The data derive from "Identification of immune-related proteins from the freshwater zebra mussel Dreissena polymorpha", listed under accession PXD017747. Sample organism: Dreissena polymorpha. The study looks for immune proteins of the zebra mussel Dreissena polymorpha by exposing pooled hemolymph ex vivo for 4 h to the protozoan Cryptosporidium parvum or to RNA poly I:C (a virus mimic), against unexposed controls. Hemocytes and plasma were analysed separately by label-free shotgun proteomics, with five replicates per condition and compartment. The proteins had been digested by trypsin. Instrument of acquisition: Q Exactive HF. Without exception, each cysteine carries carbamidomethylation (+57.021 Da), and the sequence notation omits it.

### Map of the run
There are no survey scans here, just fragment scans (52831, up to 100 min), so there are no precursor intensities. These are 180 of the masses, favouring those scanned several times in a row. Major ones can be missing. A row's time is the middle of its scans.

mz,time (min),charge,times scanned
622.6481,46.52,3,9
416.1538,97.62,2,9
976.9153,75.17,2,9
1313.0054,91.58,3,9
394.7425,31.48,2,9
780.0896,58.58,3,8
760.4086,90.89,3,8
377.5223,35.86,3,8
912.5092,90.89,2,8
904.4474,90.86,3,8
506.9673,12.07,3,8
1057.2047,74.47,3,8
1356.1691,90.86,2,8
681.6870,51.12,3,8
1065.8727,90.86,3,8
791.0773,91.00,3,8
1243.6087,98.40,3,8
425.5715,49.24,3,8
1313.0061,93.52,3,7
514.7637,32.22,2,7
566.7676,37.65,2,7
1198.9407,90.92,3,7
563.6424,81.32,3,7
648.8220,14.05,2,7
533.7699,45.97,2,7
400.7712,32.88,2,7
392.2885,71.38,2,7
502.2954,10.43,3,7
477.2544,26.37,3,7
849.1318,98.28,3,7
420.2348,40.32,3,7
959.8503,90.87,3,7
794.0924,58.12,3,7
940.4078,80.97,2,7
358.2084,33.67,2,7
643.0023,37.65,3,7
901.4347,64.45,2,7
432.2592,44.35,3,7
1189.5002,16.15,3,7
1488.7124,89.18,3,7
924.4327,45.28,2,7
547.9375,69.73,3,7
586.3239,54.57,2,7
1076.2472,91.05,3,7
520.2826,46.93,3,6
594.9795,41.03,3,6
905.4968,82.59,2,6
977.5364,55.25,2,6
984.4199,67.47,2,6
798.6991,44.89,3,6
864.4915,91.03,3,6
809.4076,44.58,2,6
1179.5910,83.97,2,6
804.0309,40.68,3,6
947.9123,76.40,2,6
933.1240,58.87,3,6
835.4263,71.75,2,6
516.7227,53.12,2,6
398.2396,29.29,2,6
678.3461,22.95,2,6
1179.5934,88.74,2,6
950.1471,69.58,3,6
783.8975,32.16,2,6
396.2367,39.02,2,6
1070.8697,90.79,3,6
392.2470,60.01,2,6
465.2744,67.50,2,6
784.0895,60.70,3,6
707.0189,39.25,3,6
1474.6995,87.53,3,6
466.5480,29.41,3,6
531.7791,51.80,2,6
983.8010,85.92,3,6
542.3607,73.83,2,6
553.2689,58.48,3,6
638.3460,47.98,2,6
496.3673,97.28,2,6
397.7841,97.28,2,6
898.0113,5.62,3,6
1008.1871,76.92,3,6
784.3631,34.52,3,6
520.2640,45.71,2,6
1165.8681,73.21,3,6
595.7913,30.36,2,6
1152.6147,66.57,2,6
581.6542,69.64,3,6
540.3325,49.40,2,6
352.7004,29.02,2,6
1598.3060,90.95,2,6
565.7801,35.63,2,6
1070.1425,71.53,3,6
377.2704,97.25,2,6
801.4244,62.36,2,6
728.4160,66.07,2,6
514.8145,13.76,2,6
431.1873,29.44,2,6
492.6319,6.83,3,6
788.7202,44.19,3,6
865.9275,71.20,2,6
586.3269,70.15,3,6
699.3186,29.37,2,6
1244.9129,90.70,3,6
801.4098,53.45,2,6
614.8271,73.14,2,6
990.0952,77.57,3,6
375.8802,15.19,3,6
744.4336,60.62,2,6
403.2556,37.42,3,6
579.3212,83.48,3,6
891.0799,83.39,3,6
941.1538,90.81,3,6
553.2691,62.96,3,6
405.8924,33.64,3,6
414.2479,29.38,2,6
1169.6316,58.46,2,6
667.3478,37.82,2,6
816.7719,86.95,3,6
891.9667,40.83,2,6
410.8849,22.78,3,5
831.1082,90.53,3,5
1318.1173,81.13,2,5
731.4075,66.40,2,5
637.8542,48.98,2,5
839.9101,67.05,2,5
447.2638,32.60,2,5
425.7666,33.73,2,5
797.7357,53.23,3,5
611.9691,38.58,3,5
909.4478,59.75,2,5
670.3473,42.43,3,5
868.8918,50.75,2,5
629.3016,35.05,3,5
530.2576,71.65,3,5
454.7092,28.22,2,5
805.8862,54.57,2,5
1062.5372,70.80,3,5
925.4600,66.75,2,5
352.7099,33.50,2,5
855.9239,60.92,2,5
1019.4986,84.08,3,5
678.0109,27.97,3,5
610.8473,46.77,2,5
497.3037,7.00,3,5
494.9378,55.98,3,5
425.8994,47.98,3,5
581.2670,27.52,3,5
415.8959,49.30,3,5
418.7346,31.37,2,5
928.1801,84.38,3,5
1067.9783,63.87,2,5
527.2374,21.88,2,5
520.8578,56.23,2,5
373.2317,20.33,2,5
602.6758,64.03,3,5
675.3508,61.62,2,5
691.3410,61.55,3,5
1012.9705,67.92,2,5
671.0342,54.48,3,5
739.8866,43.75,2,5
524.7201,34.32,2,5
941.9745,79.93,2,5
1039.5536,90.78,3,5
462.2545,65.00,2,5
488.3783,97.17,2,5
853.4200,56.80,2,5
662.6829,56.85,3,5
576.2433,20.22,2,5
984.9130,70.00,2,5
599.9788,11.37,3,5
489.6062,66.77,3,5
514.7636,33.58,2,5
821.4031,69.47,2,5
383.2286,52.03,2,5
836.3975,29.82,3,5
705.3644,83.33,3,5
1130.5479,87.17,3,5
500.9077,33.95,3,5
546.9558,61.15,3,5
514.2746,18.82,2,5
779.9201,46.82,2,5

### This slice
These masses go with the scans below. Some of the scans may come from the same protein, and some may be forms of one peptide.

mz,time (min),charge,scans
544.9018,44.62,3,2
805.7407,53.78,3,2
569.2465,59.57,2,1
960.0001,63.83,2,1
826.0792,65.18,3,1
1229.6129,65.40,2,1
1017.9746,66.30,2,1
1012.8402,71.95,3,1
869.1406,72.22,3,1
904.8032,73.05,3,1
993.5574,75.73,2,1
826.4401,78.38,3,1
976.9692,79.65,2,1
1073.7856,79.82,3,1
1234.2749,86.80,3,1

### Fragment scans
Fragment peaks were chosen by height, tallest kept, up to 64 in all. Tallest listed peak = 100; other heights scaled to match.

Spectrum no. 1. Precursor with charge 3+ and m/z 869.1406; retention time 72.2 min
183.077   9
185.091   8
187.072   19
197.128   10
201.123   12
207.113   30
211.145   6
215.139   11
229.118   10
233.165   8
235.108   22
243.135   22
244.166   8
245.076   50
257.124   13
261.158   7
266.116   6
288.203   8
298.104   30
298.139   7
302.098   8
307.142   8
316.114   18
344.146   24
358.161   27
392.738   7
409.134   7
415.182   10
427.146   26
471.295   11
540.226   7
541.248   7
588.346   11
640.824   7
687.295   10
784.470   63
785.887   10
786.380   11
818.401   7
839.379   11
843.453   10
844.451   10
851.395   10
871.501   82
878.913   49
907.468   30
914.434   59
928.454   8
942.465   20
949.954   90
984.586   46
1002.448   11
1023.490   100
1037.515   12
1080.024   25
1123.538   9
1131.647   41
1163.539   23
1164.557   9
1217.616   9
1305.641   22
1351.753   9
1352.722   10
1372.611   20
Suggested sequence: KTAVAPTIQNETGYFISPVSAAALR
Estimated probability: 90%
Next best: none
Source protein: RRM domain-containing protein (DPMN_181883, A0A9D4DEH4)
Peak labels: 288.203 -> y(2) | 392.738 -> y(8)^2 | 471.295 -> b(5) | 588.346 -> y(6) | 784.470 -> y(8) | 871.501 -> y(9) | 984.586 -> y(10) | 1131.647 -> y(11) | 1351.753 -> y(13)

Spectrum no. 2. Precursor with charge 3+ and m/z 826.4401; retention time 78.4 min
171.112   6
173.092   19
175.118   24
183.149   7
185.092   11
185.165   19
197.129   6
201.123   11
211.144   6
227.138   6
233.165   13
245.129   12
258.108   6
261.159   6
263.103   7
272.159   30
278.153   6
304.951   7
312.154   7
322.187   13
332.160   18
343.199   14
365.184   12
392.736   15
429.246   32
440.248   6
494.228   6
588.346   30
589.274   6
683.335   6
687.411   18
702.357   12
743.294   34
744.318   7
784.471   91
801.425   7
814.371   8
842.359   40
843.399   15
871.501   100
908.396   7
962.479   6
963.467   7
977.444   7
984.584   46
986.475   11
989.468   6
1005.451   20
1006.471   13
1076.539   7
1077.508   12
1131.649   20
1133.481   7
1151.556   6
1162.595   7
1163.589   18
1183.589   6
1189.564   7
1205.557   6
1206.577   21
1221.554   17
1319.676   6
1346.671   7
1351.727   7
Against scan 1, the neutral mass is about 128.10 Da lighter. The peaks in common include that scan's y(6), y(8), y(8)^2, y(9), y(10), y(11) and y(13). Moved by the same mass: that scan's b(5) to 343.199 (b(4) here).
Suggested sequence: TAVAPTIQNETGYFISPVSAAALR
Estimated probability: 99%
Next best: none
Source protein: RRM domain-containing protein (DPMN_181883, A0A9D4DEH4)
Peak labels: 171.112 -> internal AV | 173.092 -> b(2) | 175.118 -> y(1) | 185.092 -> internal SP | 197.129 -> internal PV | 201.123 -> internal IS | 233.165 -> internal FI-CO | 261.159 -> internal FI | 272.159 -> b(3) | 343.199 -> b(4) | 392.736 -> y(8)^2 | 440.248 -> b(5) | 588.346 -> y(6) | 683.335 -> internal PTIQNE | 687.411 -> y(7) | 784.471 -> y(8) | 871.501 -> y(9) | 984.584 -> y(10) | 1131.649 -> y(11) | 1183.589 -> b(12) | 1346.671 -> b(13) | 1351.727 -> y(13)

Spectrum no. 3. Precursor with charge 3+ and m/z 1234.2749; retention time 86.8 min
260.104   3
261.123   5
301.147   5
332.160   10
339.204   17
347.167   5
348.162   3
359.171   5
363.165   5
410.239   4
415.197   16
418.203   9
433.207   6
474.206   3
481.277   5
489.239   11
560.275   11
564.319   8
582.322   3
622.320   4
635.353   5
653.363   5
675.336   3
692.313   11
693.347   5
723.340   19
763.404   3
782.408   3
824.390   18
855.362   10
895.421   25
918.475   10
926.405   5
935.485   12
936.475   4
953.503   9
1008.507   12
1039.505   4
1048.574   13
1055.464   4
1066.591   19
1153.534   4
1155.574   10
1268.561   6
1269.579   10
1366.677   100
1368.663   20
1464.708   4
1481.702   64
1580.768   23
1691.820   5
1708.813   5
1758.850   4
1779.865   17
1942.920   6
Suggested sequence: QATPLQAATALPYATMQYAQVDPNFLATYAAADGR with an M+1 precursor
Estimated probability: 85%
Next best: QATPLQAATALPYATMQ[+0.9840]YAQVDPNFLATYAAADGR (15%)
A deamidated peptide is hard to tell from a heavier isotope of the unmodified one.
Source protein: RRM domain-containing protein (DPMN_181883, A0A9D4DEH4)
Peak labels for the first candidate: 260.104 -> internal MQ | 261.123 -> internal PY | 301.147 -> b(3) | 332.160 -> internal PYA | 339.204 -> internal PLQ | 347.167 -> y(3) | 359.171 -> internal PNF | 363.165 -> internal QYA | 410.239 -> internal PLQA | 418.203 -> y(4) | 433.207 -> internal PYAT | 481.277 -> internal PLQAA | 489.239 -> y(5) | 560.275 -> y(6) | 582.322 -> internal PLQAAT | 622.320 -> b(6)-NH3 | 675.336 -> y(13)-NH3^2 | 693.347 -> b(7)-NH3 | 723.340 -> y(7) | 763.404 -> b(8)-H2O | 824.390 -> y(8) | 895.421 -> y(9) | 935.485 -> b(10)-H2O | 936.475 -> b(10)-NH3 | 953.503 -> b(10) | 1008.507 -> y(10) | 1048.574 -> b(11)-H2O | 1066.591 -> b(11) | 1155.574 -> y(11) | 1366.677 -> y(13) | 1481.702 -> y(14) | 1580.768 -> y(15) | 1691.820 -> y(16)-NH3 | 1708.813 -> y(16) | 1779.865 -> y(17) | 1942.920 -> y(18)

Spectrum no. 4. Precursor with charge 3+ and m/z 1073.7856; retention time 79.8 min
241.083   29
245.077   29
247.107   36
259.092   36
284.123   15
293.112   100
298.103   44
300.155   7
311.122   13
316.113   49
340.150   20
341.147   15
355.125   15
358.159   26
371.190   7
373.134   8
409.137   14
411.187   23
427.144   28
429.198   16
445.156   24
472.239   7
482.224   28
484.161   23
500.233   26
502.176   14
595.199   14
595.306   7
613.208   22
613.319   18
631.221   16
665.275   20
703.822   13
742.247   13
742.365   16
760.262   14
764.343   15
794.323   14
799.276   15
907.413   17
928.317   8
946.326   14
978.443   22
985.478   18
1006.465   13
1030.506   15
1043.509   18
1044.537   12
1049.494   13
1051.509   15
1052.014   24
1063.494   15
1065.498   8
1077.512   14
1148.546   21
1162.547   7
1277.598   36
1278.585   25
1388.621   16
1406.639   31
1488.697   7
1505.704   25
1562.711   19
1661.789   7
Suggested sequence: EDLAALEKDYEEVGVDSAEGDAEQDDNEY with an M+1 precursor
Estimated probability: 80%
Next best: EDLAALEKDYEEVGVDSVEGEGEEEGEEY with an M+1 precursor (15%)
The evidence is split between these peptides.
Source protein: a variant or close relative of Tubulin alpha chain (DPMN_181465, A0A9D4DCY5), if the peptide is right
Peak labels for the first candidate: 241.083 -> internal EE-H2O | 245.077 -> b(2) | 259.092 -> internal EE | 293.112 -> y(2)-H2O | 298.103 -> internal DAE-H2O | 300.155 -> internal DLA | 311.122 -> y(2) | 316.113 -> internal DAE | 340.150 -> b(3)-H2O | 355.125 -> internal EQD-H2O | 358.159 -> b(3) | 371.190 -> internal DLAA | 373.134 -> internal EQD | 411.187 -> b(4)-H2O | 429.198 -> b(4) | 472.239 -> a(5) | 482.224 -> b(5)-H2O | 500.233 -> b(5) | 595.306 -> b(6)-H2O | 613.319 -> b(6) | 703.822 -> b(12)^2 | 742.365 -> b(7) | 985.478 -> b(9) | 1148.546 -> b(10) | 1277.598 -> b(11) | 1388.621 -> b(12)-H2O | 1406.639 -> b(12) | 1488.697 -> b(13)-NH3 | 1505.704 -> b(13) | 1562.711 -> b(14) | 1661.789 -> b(15)

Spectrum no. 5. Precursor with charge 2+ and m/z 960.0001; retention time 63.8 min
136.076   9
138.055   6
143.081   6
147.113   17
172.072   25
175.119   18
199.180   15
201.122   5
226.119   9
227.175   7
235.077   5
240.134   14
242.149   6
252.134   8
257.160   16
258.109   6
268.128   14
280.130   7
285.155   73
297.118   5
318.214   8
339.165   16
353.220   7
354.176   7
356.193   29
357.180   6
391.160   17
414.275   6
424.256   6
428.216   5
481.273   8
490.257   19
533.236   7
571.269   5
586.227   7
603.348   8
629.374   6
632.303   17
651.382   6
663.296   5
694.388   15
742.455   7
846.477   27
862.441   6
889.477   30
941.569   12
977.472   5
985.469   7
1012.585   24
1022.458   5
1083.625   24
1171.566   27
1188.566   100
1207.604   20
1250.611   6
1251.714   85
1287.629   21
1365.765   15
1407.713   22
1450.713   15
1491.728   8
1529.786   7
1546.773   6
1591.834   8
Suggested sequence: GVSM[+15.9949]YNPAAAAQLQAAALR
Estimated probability: 90%
Next best: none
Source protein: RRM domain-containing protein (DPMN_181883, A0A9D4DEH4)
Peak labels: 136.076 -> immonium Y | 175.119 -> y(1) | 226.119 -> b(3)-H2O | 240.134 -> internal PAA | 285.155 -> internal AAAA | 354.176 -> internal NPAA | 391.160 -> b(4) | 629.374 -> y(6) | 742.455 -> y(7) | 985.469 -> b(11)-CH4SO | 1012.585 -> y(10) | 1083.625 -> y(11) | 1251.714 -> y(13) | 1365.765 -> y(14)
Likely interfering peptide: AAVDAGFVPNDMQIGQTGK (2+), giving 143.081 -> b(2) | 147.113 -> y(1) | 242.149 -> b(3) | 428.216 -> b(5) | 603.348 -> y(6) | 632.303 -> b(7) | 862.441 -> y(8) | 977.472 -> y(9) | 1188.566 -> y(11) | 1287.629 -> y(12) | 1491.728 -> y(14)

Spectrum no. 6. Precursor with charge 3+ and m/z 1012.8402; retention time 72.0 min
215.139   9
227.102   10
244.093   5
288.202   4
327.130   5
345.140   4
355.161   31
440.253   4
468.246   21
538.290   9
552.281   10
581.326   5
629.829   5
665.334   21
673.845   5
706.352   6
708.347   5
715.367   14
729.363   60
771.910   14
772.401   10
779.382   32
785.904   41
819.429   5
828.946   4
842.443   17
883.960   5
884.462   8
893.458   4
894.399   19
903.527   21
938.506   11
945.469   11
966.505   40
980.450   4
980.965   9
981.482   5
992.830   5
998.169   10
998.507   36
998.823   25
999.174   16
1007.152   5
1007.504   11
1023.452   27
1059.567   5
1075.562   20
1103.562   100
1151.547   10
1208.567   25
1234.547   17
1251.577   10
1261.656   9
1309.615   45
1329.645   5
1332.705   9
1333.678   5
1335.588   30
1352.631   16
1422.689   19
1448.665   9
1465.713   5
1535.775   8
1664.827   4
Suggested sequence: no confident match

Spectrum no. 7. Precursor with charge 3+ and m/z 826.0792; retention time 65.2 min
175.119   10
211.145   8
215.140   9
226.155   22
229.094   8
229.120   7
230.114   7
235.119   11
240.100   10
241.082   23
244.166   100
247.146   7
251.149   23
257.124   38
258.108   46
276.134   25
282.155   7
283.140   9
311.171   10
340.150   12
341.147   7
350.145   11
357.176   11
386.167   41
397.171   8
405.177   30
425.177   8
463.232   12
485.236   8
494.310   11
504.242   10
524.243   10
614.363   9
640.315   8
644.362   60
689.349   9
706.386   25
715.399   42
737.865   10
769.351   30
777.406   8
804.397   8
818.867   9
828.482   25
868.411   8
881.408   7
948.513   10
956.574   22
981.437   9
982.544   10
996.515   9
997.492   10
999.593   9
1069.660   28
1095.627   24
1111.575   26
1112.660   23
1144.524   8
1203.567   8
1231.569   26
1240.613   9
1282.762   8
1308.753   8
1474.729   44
Suggested sequence: GAQEVFQELPHEYIEPDHLPK
Estimated probability: 99%
Next best: none
Source protein: Saccharopine dehydrogenase (NAD(+), L-glutamate-forming) (DPMN_016854, A0A9D4S7J8)
Peak labels: 226.155 -> y(2)-H2O | 240.100 -> b(3)-NH3 | 244.166 -> y(2) | 257.124 -> b(3) | 350.145 -> internal PDH | 357.176 -> internal QEV | 386.167 -> b(4) | 405.177 -> internal FQE | 463.232 -> internal PDHL | 485.236 -> b(5) | 494.310 -> y(4) | 504.242 -> internal QEVF | 689.349 -> y(11)^2 | 706.386 -> y(6) | 737.865 -> y(12)^2 | 769.351 -> internal PHEYIE | 948.513 -> y(8) | 996.515 -> y(16)^2 | 1111.575 -> y(9) | 1240.613 -> y(10) | 1474.729 -> y(12)

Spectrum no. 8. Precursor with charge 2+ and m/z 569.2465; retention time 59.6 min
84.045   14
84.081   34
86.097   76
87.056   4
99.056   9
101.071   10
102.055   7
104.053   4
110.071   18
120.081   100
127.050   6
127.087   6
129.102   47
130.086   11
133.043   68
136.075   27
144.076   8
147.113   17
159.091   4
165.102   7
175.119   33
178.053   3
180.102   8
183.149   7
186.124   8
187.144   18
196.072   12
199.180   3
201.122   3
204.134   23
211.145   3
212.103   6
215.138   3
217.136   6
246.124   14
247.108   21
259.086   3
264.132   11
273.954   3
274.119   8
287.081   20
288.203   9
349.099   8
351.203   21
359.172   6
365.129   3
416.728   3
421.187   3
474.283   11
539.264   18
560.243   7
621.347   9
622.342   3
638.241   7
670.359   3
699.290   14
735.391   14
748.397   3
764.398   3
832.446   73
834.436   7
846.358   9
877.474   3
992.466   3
Suggested sequence: QYFCGMFGK
Estimated probability: 99%
Next best: none
Source protein: Saccharopine dehydrogenase (NAD(+), L-glutamate-forming) (DPMN_016854, A0A9D4S7J8)
Peak labels: 84.045 -> immonium Q-NH3 | 84.081 -> immonium K-NH3 | 101.071 -> a(1) | 104.053 -> immonium M | 120.081 -> immonium F | 129.102 -> y(1)-H2O | 130.086 -> y(1)-NH3 | 133.043 -> immonium C(cam) | 136.075 -> immonium Y | 147.113 -> y(1) | 186.124 -> y(2)-H2O | 204.134 -> y(2) | 264.132 -> a(2) | 274.119 -> b(2)-H2O | 349.099 -> internal CGM | 351.203 -> y(3) | 365.129 -> internal FCG | 421.187 -> b(3)-H2O | 539.264 -> y(5) | 560.243 -> precursor-H2O^2 | 638.241 -> b(5)-H2O | 699.290 -> y(6) | 846.358 -> y(7)

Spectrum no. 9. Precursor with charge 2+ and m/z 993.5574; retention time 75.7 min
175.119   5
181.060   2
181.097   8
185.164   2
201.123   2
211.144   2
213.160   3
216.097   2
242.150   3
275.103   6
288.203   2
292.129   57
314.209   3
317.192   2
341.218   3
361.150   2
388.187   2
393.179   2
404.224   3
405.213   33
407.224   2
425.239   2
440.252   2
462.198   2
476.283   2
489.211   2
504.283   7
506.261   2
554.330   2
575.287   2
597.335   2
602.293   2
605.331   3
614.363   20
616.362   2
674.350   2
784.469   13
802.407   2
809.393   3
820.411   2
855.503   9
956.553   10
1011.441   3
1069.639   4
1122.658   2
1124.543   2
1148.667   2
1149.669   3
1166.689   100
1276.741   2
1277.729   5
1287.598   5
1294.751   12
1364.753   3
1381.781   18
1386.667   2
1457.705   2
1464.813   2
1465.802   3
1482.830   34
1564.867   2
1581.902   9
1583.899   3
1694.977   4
Suggested sequence: YQLVTSQPLTAGLPLSAAR
Estimated probability: 99%
Next best: none
Source protein: RRM domain-containing protein (DPMN_181883, A0A9D4DEH4)
Peak labels: 175.119 -> y(1) | 185.164 -> internal LV-CO | 201.123 -> internal VT | 211.144 -> internal PL | 213.160 -> internal LV | 216.097 -> internal SQ | 242.150 -> internal QL | 275.103 -> b(2)-NH3 | 292.129 -> b(2) | 314.209 -> internal LVT | 317.192 -> y(3) | 341.218 -> internal QLV | 388.187 -> b(3)-NH3 | 404.224 -> y(4) | 405.213 -> b(3) | 440.252 -> internal QPLT | 504.283 -> b(4) | 597.335 -> y(6)-NH3 | 605.331 -> b(5) | 614.363 -> y(6) | 674.350 -> b(6)-H2O | 784.469 -> y(8) | 802.407 -> b(7)-H2O | 855.503 -> y(9) | 956.553 -> y(10) | 1069.639 -> y(11) | 1149.669 -> y(12)-NH3 | 1166.689 -> y(12) | 1276.741 -> y(13)-H2O | 1277.729 -> y(13)-NH3 | 1294.751 -> y(13) | 1364.753 -> y(14)-NH3 | 1381.781 -> y(14) | 1464.813 -> y(15)-H2O | 1465.802 -> y(15)-NH3 | 1482.830 -> y(15) | 1564.867 -> b(15)-H2O | 1581.902 -> y(16) | 1694.977 -> y(17)

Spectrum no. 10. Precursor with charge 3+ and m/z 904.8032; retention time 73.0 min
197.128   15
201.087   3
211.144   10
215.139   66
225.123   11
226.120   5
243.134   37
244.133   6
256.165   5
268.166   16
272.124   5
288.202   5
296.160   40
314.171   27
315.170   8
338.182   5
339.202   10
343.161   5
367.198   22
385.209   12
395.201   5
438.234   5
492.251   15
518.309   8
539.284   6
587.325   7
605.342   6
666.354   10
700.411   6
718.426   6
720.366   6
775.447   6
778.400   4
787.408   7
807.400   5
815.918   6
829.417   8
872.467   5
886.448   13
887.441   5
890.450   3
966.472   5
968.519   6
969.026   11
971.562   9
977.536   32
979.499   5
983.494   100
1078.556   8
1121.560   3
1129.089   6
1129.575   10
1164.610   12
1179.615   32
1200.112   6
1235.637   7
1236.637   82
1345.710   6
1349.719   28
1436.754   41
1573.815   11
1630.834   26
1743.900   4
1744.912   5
Suggested sequence: ELAAATSDPLLGHSIGPVPGYGATVYR
Estimated probability: 99%
Next best: none
Source protein: RRM domain-containing protein (DPMN_181883, A0A9D4DEH4)
Peak labels: 197.128 -> internal PV | 211.144 -> internal PL | 215.139 -> a(2) | 225.123 -> b(2)-H2O | 243.134 -> b(2) | 256.165 -> internal LAA | 268.166 -> internal IGP | 296.160 -> b(3)-H2O | 314.171 -> b(3) | 338.182 -> y(2) | 367.198 -> b(4)-H2O | 385.209 -> b(4) | 395.201 -> internal LGHS | 438.234 -> b(5)-H2O | 492.251 -> y(9)^2 | 518.309 -> internal PLLGH | 539.284 -> b(6)-H2O | 605.342 -> internal PLLGHS | 666.354 -> y(6) | 778.400 -> y(15)-H2O^2 | 787.408 -> y(15)^2 | 807.400 -> y(16)-NH3^2 | 815.918 -> b(17)^2 | 829.417 -> y(7) | 872.467 -> y(17)^2 | 886.448 -> y(8) | 966.472 -> y(9)-NH3 | 968.519 -> y(19)-H2O^2 | 969.026 -> y(19)-NH3^2 | 977.536 -> y(19)^2 | 983.494 -> y(9) | 1078.556 -> y(21)^2 | 1129.089 -> y(22)^2 | 1129.575 -> b(24)-H2O^2 | 1164.610 -> y(23)^2 | 1179.615 -> y(11) | 1200.112 -> y(24)^2 | 1235.637 -> y(25)^2 | 1236.637 -> y(12) | 1349.719 -> y(13) | 1436.754 -> y(14) | 1573.815 -> y(15) | 1630.834 -> b(17) | 1743.900 -> y(17) | 1744.912 -> y(17) iso1

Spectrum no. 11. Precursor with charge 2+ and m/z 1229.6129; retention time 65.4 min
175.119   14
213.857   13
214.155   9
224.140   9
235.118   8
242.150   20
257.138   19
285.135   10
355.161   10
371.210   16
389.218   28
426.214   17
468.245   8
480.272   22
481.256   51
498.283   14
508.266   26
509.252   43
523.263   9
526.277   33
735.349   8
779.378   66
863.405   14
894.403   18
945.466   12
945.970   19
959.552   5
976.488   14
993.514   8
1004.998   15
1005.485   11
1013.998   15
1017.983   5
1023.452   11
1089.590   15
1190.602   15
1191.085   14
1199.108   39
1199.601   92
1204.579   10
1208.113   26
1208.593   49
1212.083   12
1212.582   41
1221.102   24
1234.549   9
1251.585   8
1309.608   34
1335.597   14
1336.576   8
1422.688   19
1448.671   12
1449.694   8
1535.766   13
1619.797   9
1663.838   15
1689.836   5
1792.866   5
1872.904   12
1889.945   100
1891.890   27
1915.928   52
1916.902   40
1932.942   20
Suggested sequence: no peptide assigned

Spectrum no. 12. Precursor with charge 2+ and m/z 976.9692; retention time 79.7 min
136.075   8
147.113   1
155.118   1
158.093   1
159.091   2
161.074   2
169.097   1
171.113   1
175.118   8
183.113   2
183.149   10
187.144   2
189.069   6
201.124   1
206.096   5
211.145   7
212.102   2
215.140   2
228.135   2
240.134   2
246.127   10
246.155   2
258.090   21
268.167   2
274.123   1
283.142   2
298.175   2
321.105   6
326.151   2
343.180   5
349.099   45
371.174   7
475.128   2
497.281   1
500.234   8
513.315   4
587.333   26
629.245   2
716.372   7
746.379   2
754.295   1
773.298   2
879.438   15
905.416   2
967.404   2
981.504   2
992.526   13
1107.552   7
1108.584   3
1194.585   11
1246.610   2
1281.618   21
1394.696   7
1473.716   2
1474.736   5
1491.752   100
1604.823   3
Suggested sequence: GMCIPLSSDIYEPMLAR
Estimated probability: 99%
Next best: none
Source protein: Saccharopine dehydrogenase (NAD(+), L-glutamate-forming) (DPMN_016854, A0A9D4S7J8)
Peak labels: 136.075 -> immonium Y | 158.093 -> y(1)-NH3 | 161.074 -> a(2) | 175.118 -> y(1) | 183.113 -> internal LS-H2O | 183.149 -> internal IP-CO | 189.069 -> b(2) | 201.124 -> internal LS | 211.145 -> internal IP | 246.127 -> internal CI-CO | 246.155 -> y(2) | 274.123 -> internal CI | 298.175 -> internal PLS | 321.105 -> a(3) | 349.099 -> b(3) | 371.174 -> internal CIP | 500.234 -> internal PLSSD | 587.333 -> y(5) | 716.372 -> y(6) | 746.379 -> y(13)^2 | 879.438 -> y(7) | 992.526 -> y(8) | 1107.552 -> y(9) | 1194.585 -> y(10) | 1281.618 -> y(11) | 1394.696 -> y(12) | 1474.736 -> y(13)-NH3 | 1491.752 -> y(13) | 1604.823 -> y(14)

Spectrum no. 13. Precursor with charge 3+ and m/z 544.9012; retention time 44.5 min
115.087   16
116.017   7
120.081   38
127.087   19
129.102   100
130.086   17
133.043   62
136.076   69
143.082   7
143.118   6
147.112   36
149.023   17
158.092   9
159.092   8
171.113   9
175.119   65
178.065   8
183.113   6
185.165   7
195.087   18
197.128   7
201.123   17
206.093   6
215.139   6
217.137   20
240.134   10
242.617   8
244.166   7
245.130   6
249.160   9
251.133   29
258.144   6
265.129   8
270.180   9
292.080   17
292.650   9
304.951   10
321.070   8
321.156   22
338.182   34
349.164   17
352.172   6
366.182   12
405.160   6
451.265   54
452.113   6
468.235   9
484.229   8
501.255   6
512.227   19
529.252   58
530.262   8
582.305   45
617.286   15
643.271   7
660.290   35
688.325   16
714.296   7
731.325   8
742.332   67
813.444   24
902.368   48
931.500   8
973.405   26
Suggested sequence: HGK[+43.0058]YMACCMLYR
Estimated probability: 90%
Next best: none
Source protein: Tubulin alpha chain (DPMN_181465, A0A9D4DCY5)
Peak labels: 133.043 -> immonium C(cam) | 136.076 -> immonium Y | 158.092 -> y(1)-NH3 | 175.119 -> y(1) | 195.087 -> b(2) | 217.137 -> internal ML-CO | 245.130 -> internal ML | 265.129 -> b(4)^2 | 292.080 -> internal CM | 321.070 -> internal CC | 321.156 -> y(2)-NH3 | 338.182 -> y(2) | 349.164 -> b(3)-NH3 | 366.182 -> b(3) | 405.160 -> internal CML | 451.265 -> y(3) | 501.255 -> a(4) | 512.227 -> b(4)-NH3 | 529.252 -> b(4) | 582.305 -> y(4) | 643.271 -> b(5)-NH3 | 660.290 -> b(5) | 714.296 -> b(6)-NH3 | 731.325 -> b(6) | 742.332 -> y(5) | 902.368 -> y(6) | 973.405 -> y(7)

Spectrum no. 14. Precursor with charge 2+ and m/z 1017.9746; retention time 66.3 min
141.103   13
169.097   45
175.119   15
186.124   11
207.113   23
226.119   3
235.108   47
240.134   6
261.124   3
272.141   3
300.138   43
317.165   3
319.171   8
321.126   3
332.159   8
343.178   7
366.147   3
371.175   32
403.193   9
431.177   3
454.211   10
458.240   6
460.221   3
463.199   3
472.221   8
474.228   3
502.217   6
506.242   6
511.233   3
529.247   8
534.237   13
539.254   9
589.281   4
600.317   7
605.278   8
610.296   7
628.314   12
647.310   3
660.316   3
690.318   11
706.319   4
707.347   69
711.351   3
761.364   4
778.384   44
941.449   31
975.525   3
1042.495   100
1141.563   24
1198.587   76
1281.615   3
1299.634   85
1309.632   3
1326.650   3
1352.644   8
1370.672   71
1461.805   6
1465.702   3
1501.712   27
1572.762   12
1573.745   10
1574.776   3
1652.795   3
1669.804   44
Suggested sequence: YAMPAMATGVTYAPAGYGSR
Estimated probability: 99%
Next best: none
Source protein: RRM domain-containing protein (DPMN_181883, A0A9D4DEH4)
Peak labels: 141.103 -> internal PA-CO | 169.097 -> internal PA | 175.119 -> y(1) | 207.113 -> a(2) | 226.119 -> internal PAG | 235.108 -> b(2) | 240.134 -> internal APA | 300.138 -> internal AMP | 319.171 -> y(3) | 332.159 -> internal YAP | 366.147 -> b(3) | 371.175 -> internal AMPA | 431.177 -> internal MPAM | 463.199 -> b(4) | 472.221 -> internal PAMAT | 506.242 -> a(5) | 529.247 -> internal PAMATG | 534.237 -> b(5) | 539.254 -> y(5) | 610.296 -> y(6) | 690.318 -> y(7)-NH3 | 707.347 -> y(7) | 761.364 -> y(8)-NH3 | 778.384 -> y(8) | 941.449 -> y(9) | 1042.495 -> y(10) | 1141.563 -> y(11) | 1198.587 -> y(12) | 1281.615 -> y(13)-H2O | 1299.634 -> y(13) | 1370.672 -> y(14) | 1501.712 -> y(15) | 1572.762 -> y(16) | 1669.804 -> y(17)

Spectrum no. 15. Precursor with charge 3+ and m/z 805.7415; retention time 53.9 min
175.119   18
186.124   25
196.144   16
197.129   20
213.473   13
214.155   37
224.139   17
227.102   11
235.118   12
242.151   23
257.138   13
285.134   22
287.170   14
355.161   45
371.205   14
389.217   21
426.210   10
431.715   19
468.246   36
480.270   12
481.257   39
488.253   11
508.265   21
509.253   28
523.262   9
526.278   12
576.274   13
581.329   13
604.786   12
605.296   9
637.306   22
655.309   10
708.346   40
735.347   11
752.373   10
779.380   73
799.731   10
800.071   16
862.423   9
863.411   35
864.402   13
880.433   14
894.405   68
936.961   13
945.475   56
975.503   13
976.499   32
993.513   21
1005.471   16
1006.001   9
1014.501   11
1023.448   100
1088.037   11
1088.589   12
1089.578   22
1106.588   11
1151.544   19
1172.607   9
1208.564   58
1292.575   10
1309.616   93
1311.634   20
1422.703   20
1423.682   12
Suggested sequence: QLFHPEQLITGKEDAANNYAR
Estimated probability: 99%
Next best: none
Source protein: Tubulin alpha chain (DPMN_181465, A0A9D4DCY5)
Peak labels: 175.119 -> y(1) | 186.124 -> internal GK | 214.155 -> a(2) | 224.139 -> b(2)-H2O | 227.102 -> internal PE | 235.118 -> internal HP | 242.151 -> b(2) | 257.138 -> internal FH-CO | 285.134 -> internal FH | 287.170 -> internal TGK | 355.161 -> internal PEQ | 371.205 -> b(3)-H2O | 389.217 -> b(3) | 431.715 -> b(7)-H2O^2 | 468.246 -> internal PEQL | 488.253 -> b(8)-H2O^2 | 508.265 -> b(4)-H2O | 509.253 -> b(4)-NH3 | 523.262 -> y(4) | 526.278 -> b(4) | 576.274 -> y(10)^2 | 581.329 -> internal PEQLI | 604.786 -> y(11)^2 | 637.306 -> y(5) | 655.309 -> y(12)^2 | 708.346 -> y(6) | 735.347 -> b(6)-NH3 | 752.373 -> b(6) | 779.380 -> y(7) | 799.731 -> precursor-H2O^3 | 800.071 -> precursor-NH3^3 | 862.423 -> b(7)-H2O | 863.411 -> b(7)-NH3 | 880.433 -> b(7) | 894.405 -> y(8) | 936.961 -> y(17)-NH3^2 | 945.475 -> y(17)^2 | 975.503 -> b(8)-H2O | 976.499 -> b(8)-NH3 | 993.513 -> b(8) | 1023.448 -> y(9) | 1088.589 -> b(9)-H2O | 1089.578 -> b(9)-NH3 | 1106.588 -> b(9) | 1151.544 -> y(10) | 1208.564 -> y(11) | 1292.575 -> y(12)-NH3 | 1309.616 -> y(12) | 1422.703 -> y(13)

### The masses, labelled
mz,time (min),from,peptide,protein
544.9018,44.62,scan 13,HGK[+43.0058]YMACCMLYR,Tubulin alpha chain (A0A9D4DCY5)
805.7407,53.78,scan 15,QLFHPEQLITGKEDAANNYAR,Tubulin alpha chain (A0A9D4DCY5)
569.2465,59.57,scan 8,QYFCGMFGK,"Saccharopine dehydrogenase (NAD(+), L-glutamate-forming) (A0A9D4S7J8)"
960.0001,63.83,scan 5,GVSM[+15.9949]YNPAAAAQLQAAALR,RRM domain-containing protein (A0A9D4DEH4)
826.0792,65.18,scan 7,GAQEVFQELPHEYIEPDHLPK,"Saccharopine dehydrogenase (NAD(+), L-glutamate-forming) (A0A9D4S7J8)"
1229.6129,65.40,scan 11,no label,-
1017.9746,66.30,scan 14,YAMPAMATGVTYAPAGYGSR,RRM domain-containing protein (A0A9D4DEH4)
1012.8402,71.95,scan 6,no label,-
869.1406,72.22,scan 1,KTAVAPTIQNETGYFISPVSAAALR,RRM domain-containing protein (A0A9D4DEH4)
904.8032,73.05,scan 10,ELAAATSDPLLGHSIGPVPGYGATVYR,RRM domain-containing protein (A0A9D4DEH4)
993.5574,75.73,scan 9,YQLVTSQPLTAGLPLSAAR,RRM domain-containing protein (A0A9D4DEH4)
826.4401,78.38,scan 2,TAVAPTIQNETGYFISPVSAAALR,RRM domain-containing protein (A0A9D4DEH4)
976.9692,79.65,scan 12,GMCIPLSSDIYEPMLAR,"Saccharopine dehydrogenase (NAD(+), L-glutamate-forming) (A0A9D4S7J8)"
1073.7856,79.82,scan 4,EDLAALEKDYEEVGVDSAEGDAEQDDNEY with an M+1 precursor (uncertain),"a variant or close relative of Tubulin alpha chain (A0A9D4DCY5), if the peptide is right"
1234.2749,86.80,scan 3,QATPLQAATALPYATMQYAQVDPNFLATYAAADGR with an M+1 precursor,RRM domain-containing protein (A0A9D4DEH4)

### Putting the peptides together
- Scans 1, 2, 3, 5, 9, 10 and 14: 7 peptides of RRM domain-containing protein (DPMN_181883, A0A9D4DEH4). These scans cover residues 195-219 and 235-354 of its 363 residues.
- Scans 7, 8 and 12: 3 peptides of Saccharopine dehydrogenase (NAD(+), L-glutamate-forming) (DPMN_016854, A0A9D4S7J8). These scans cover residues 238-258, 773-781 and 907-923 of its 938 residues.
- Scans 13 and 15: 2 peptides of Tubulin alpha chain (DPMN_181465, A0A9D4DCY5). These scans cover residues 85-105 and 309-320 of its 451 residues. Scan 4 may belong here too.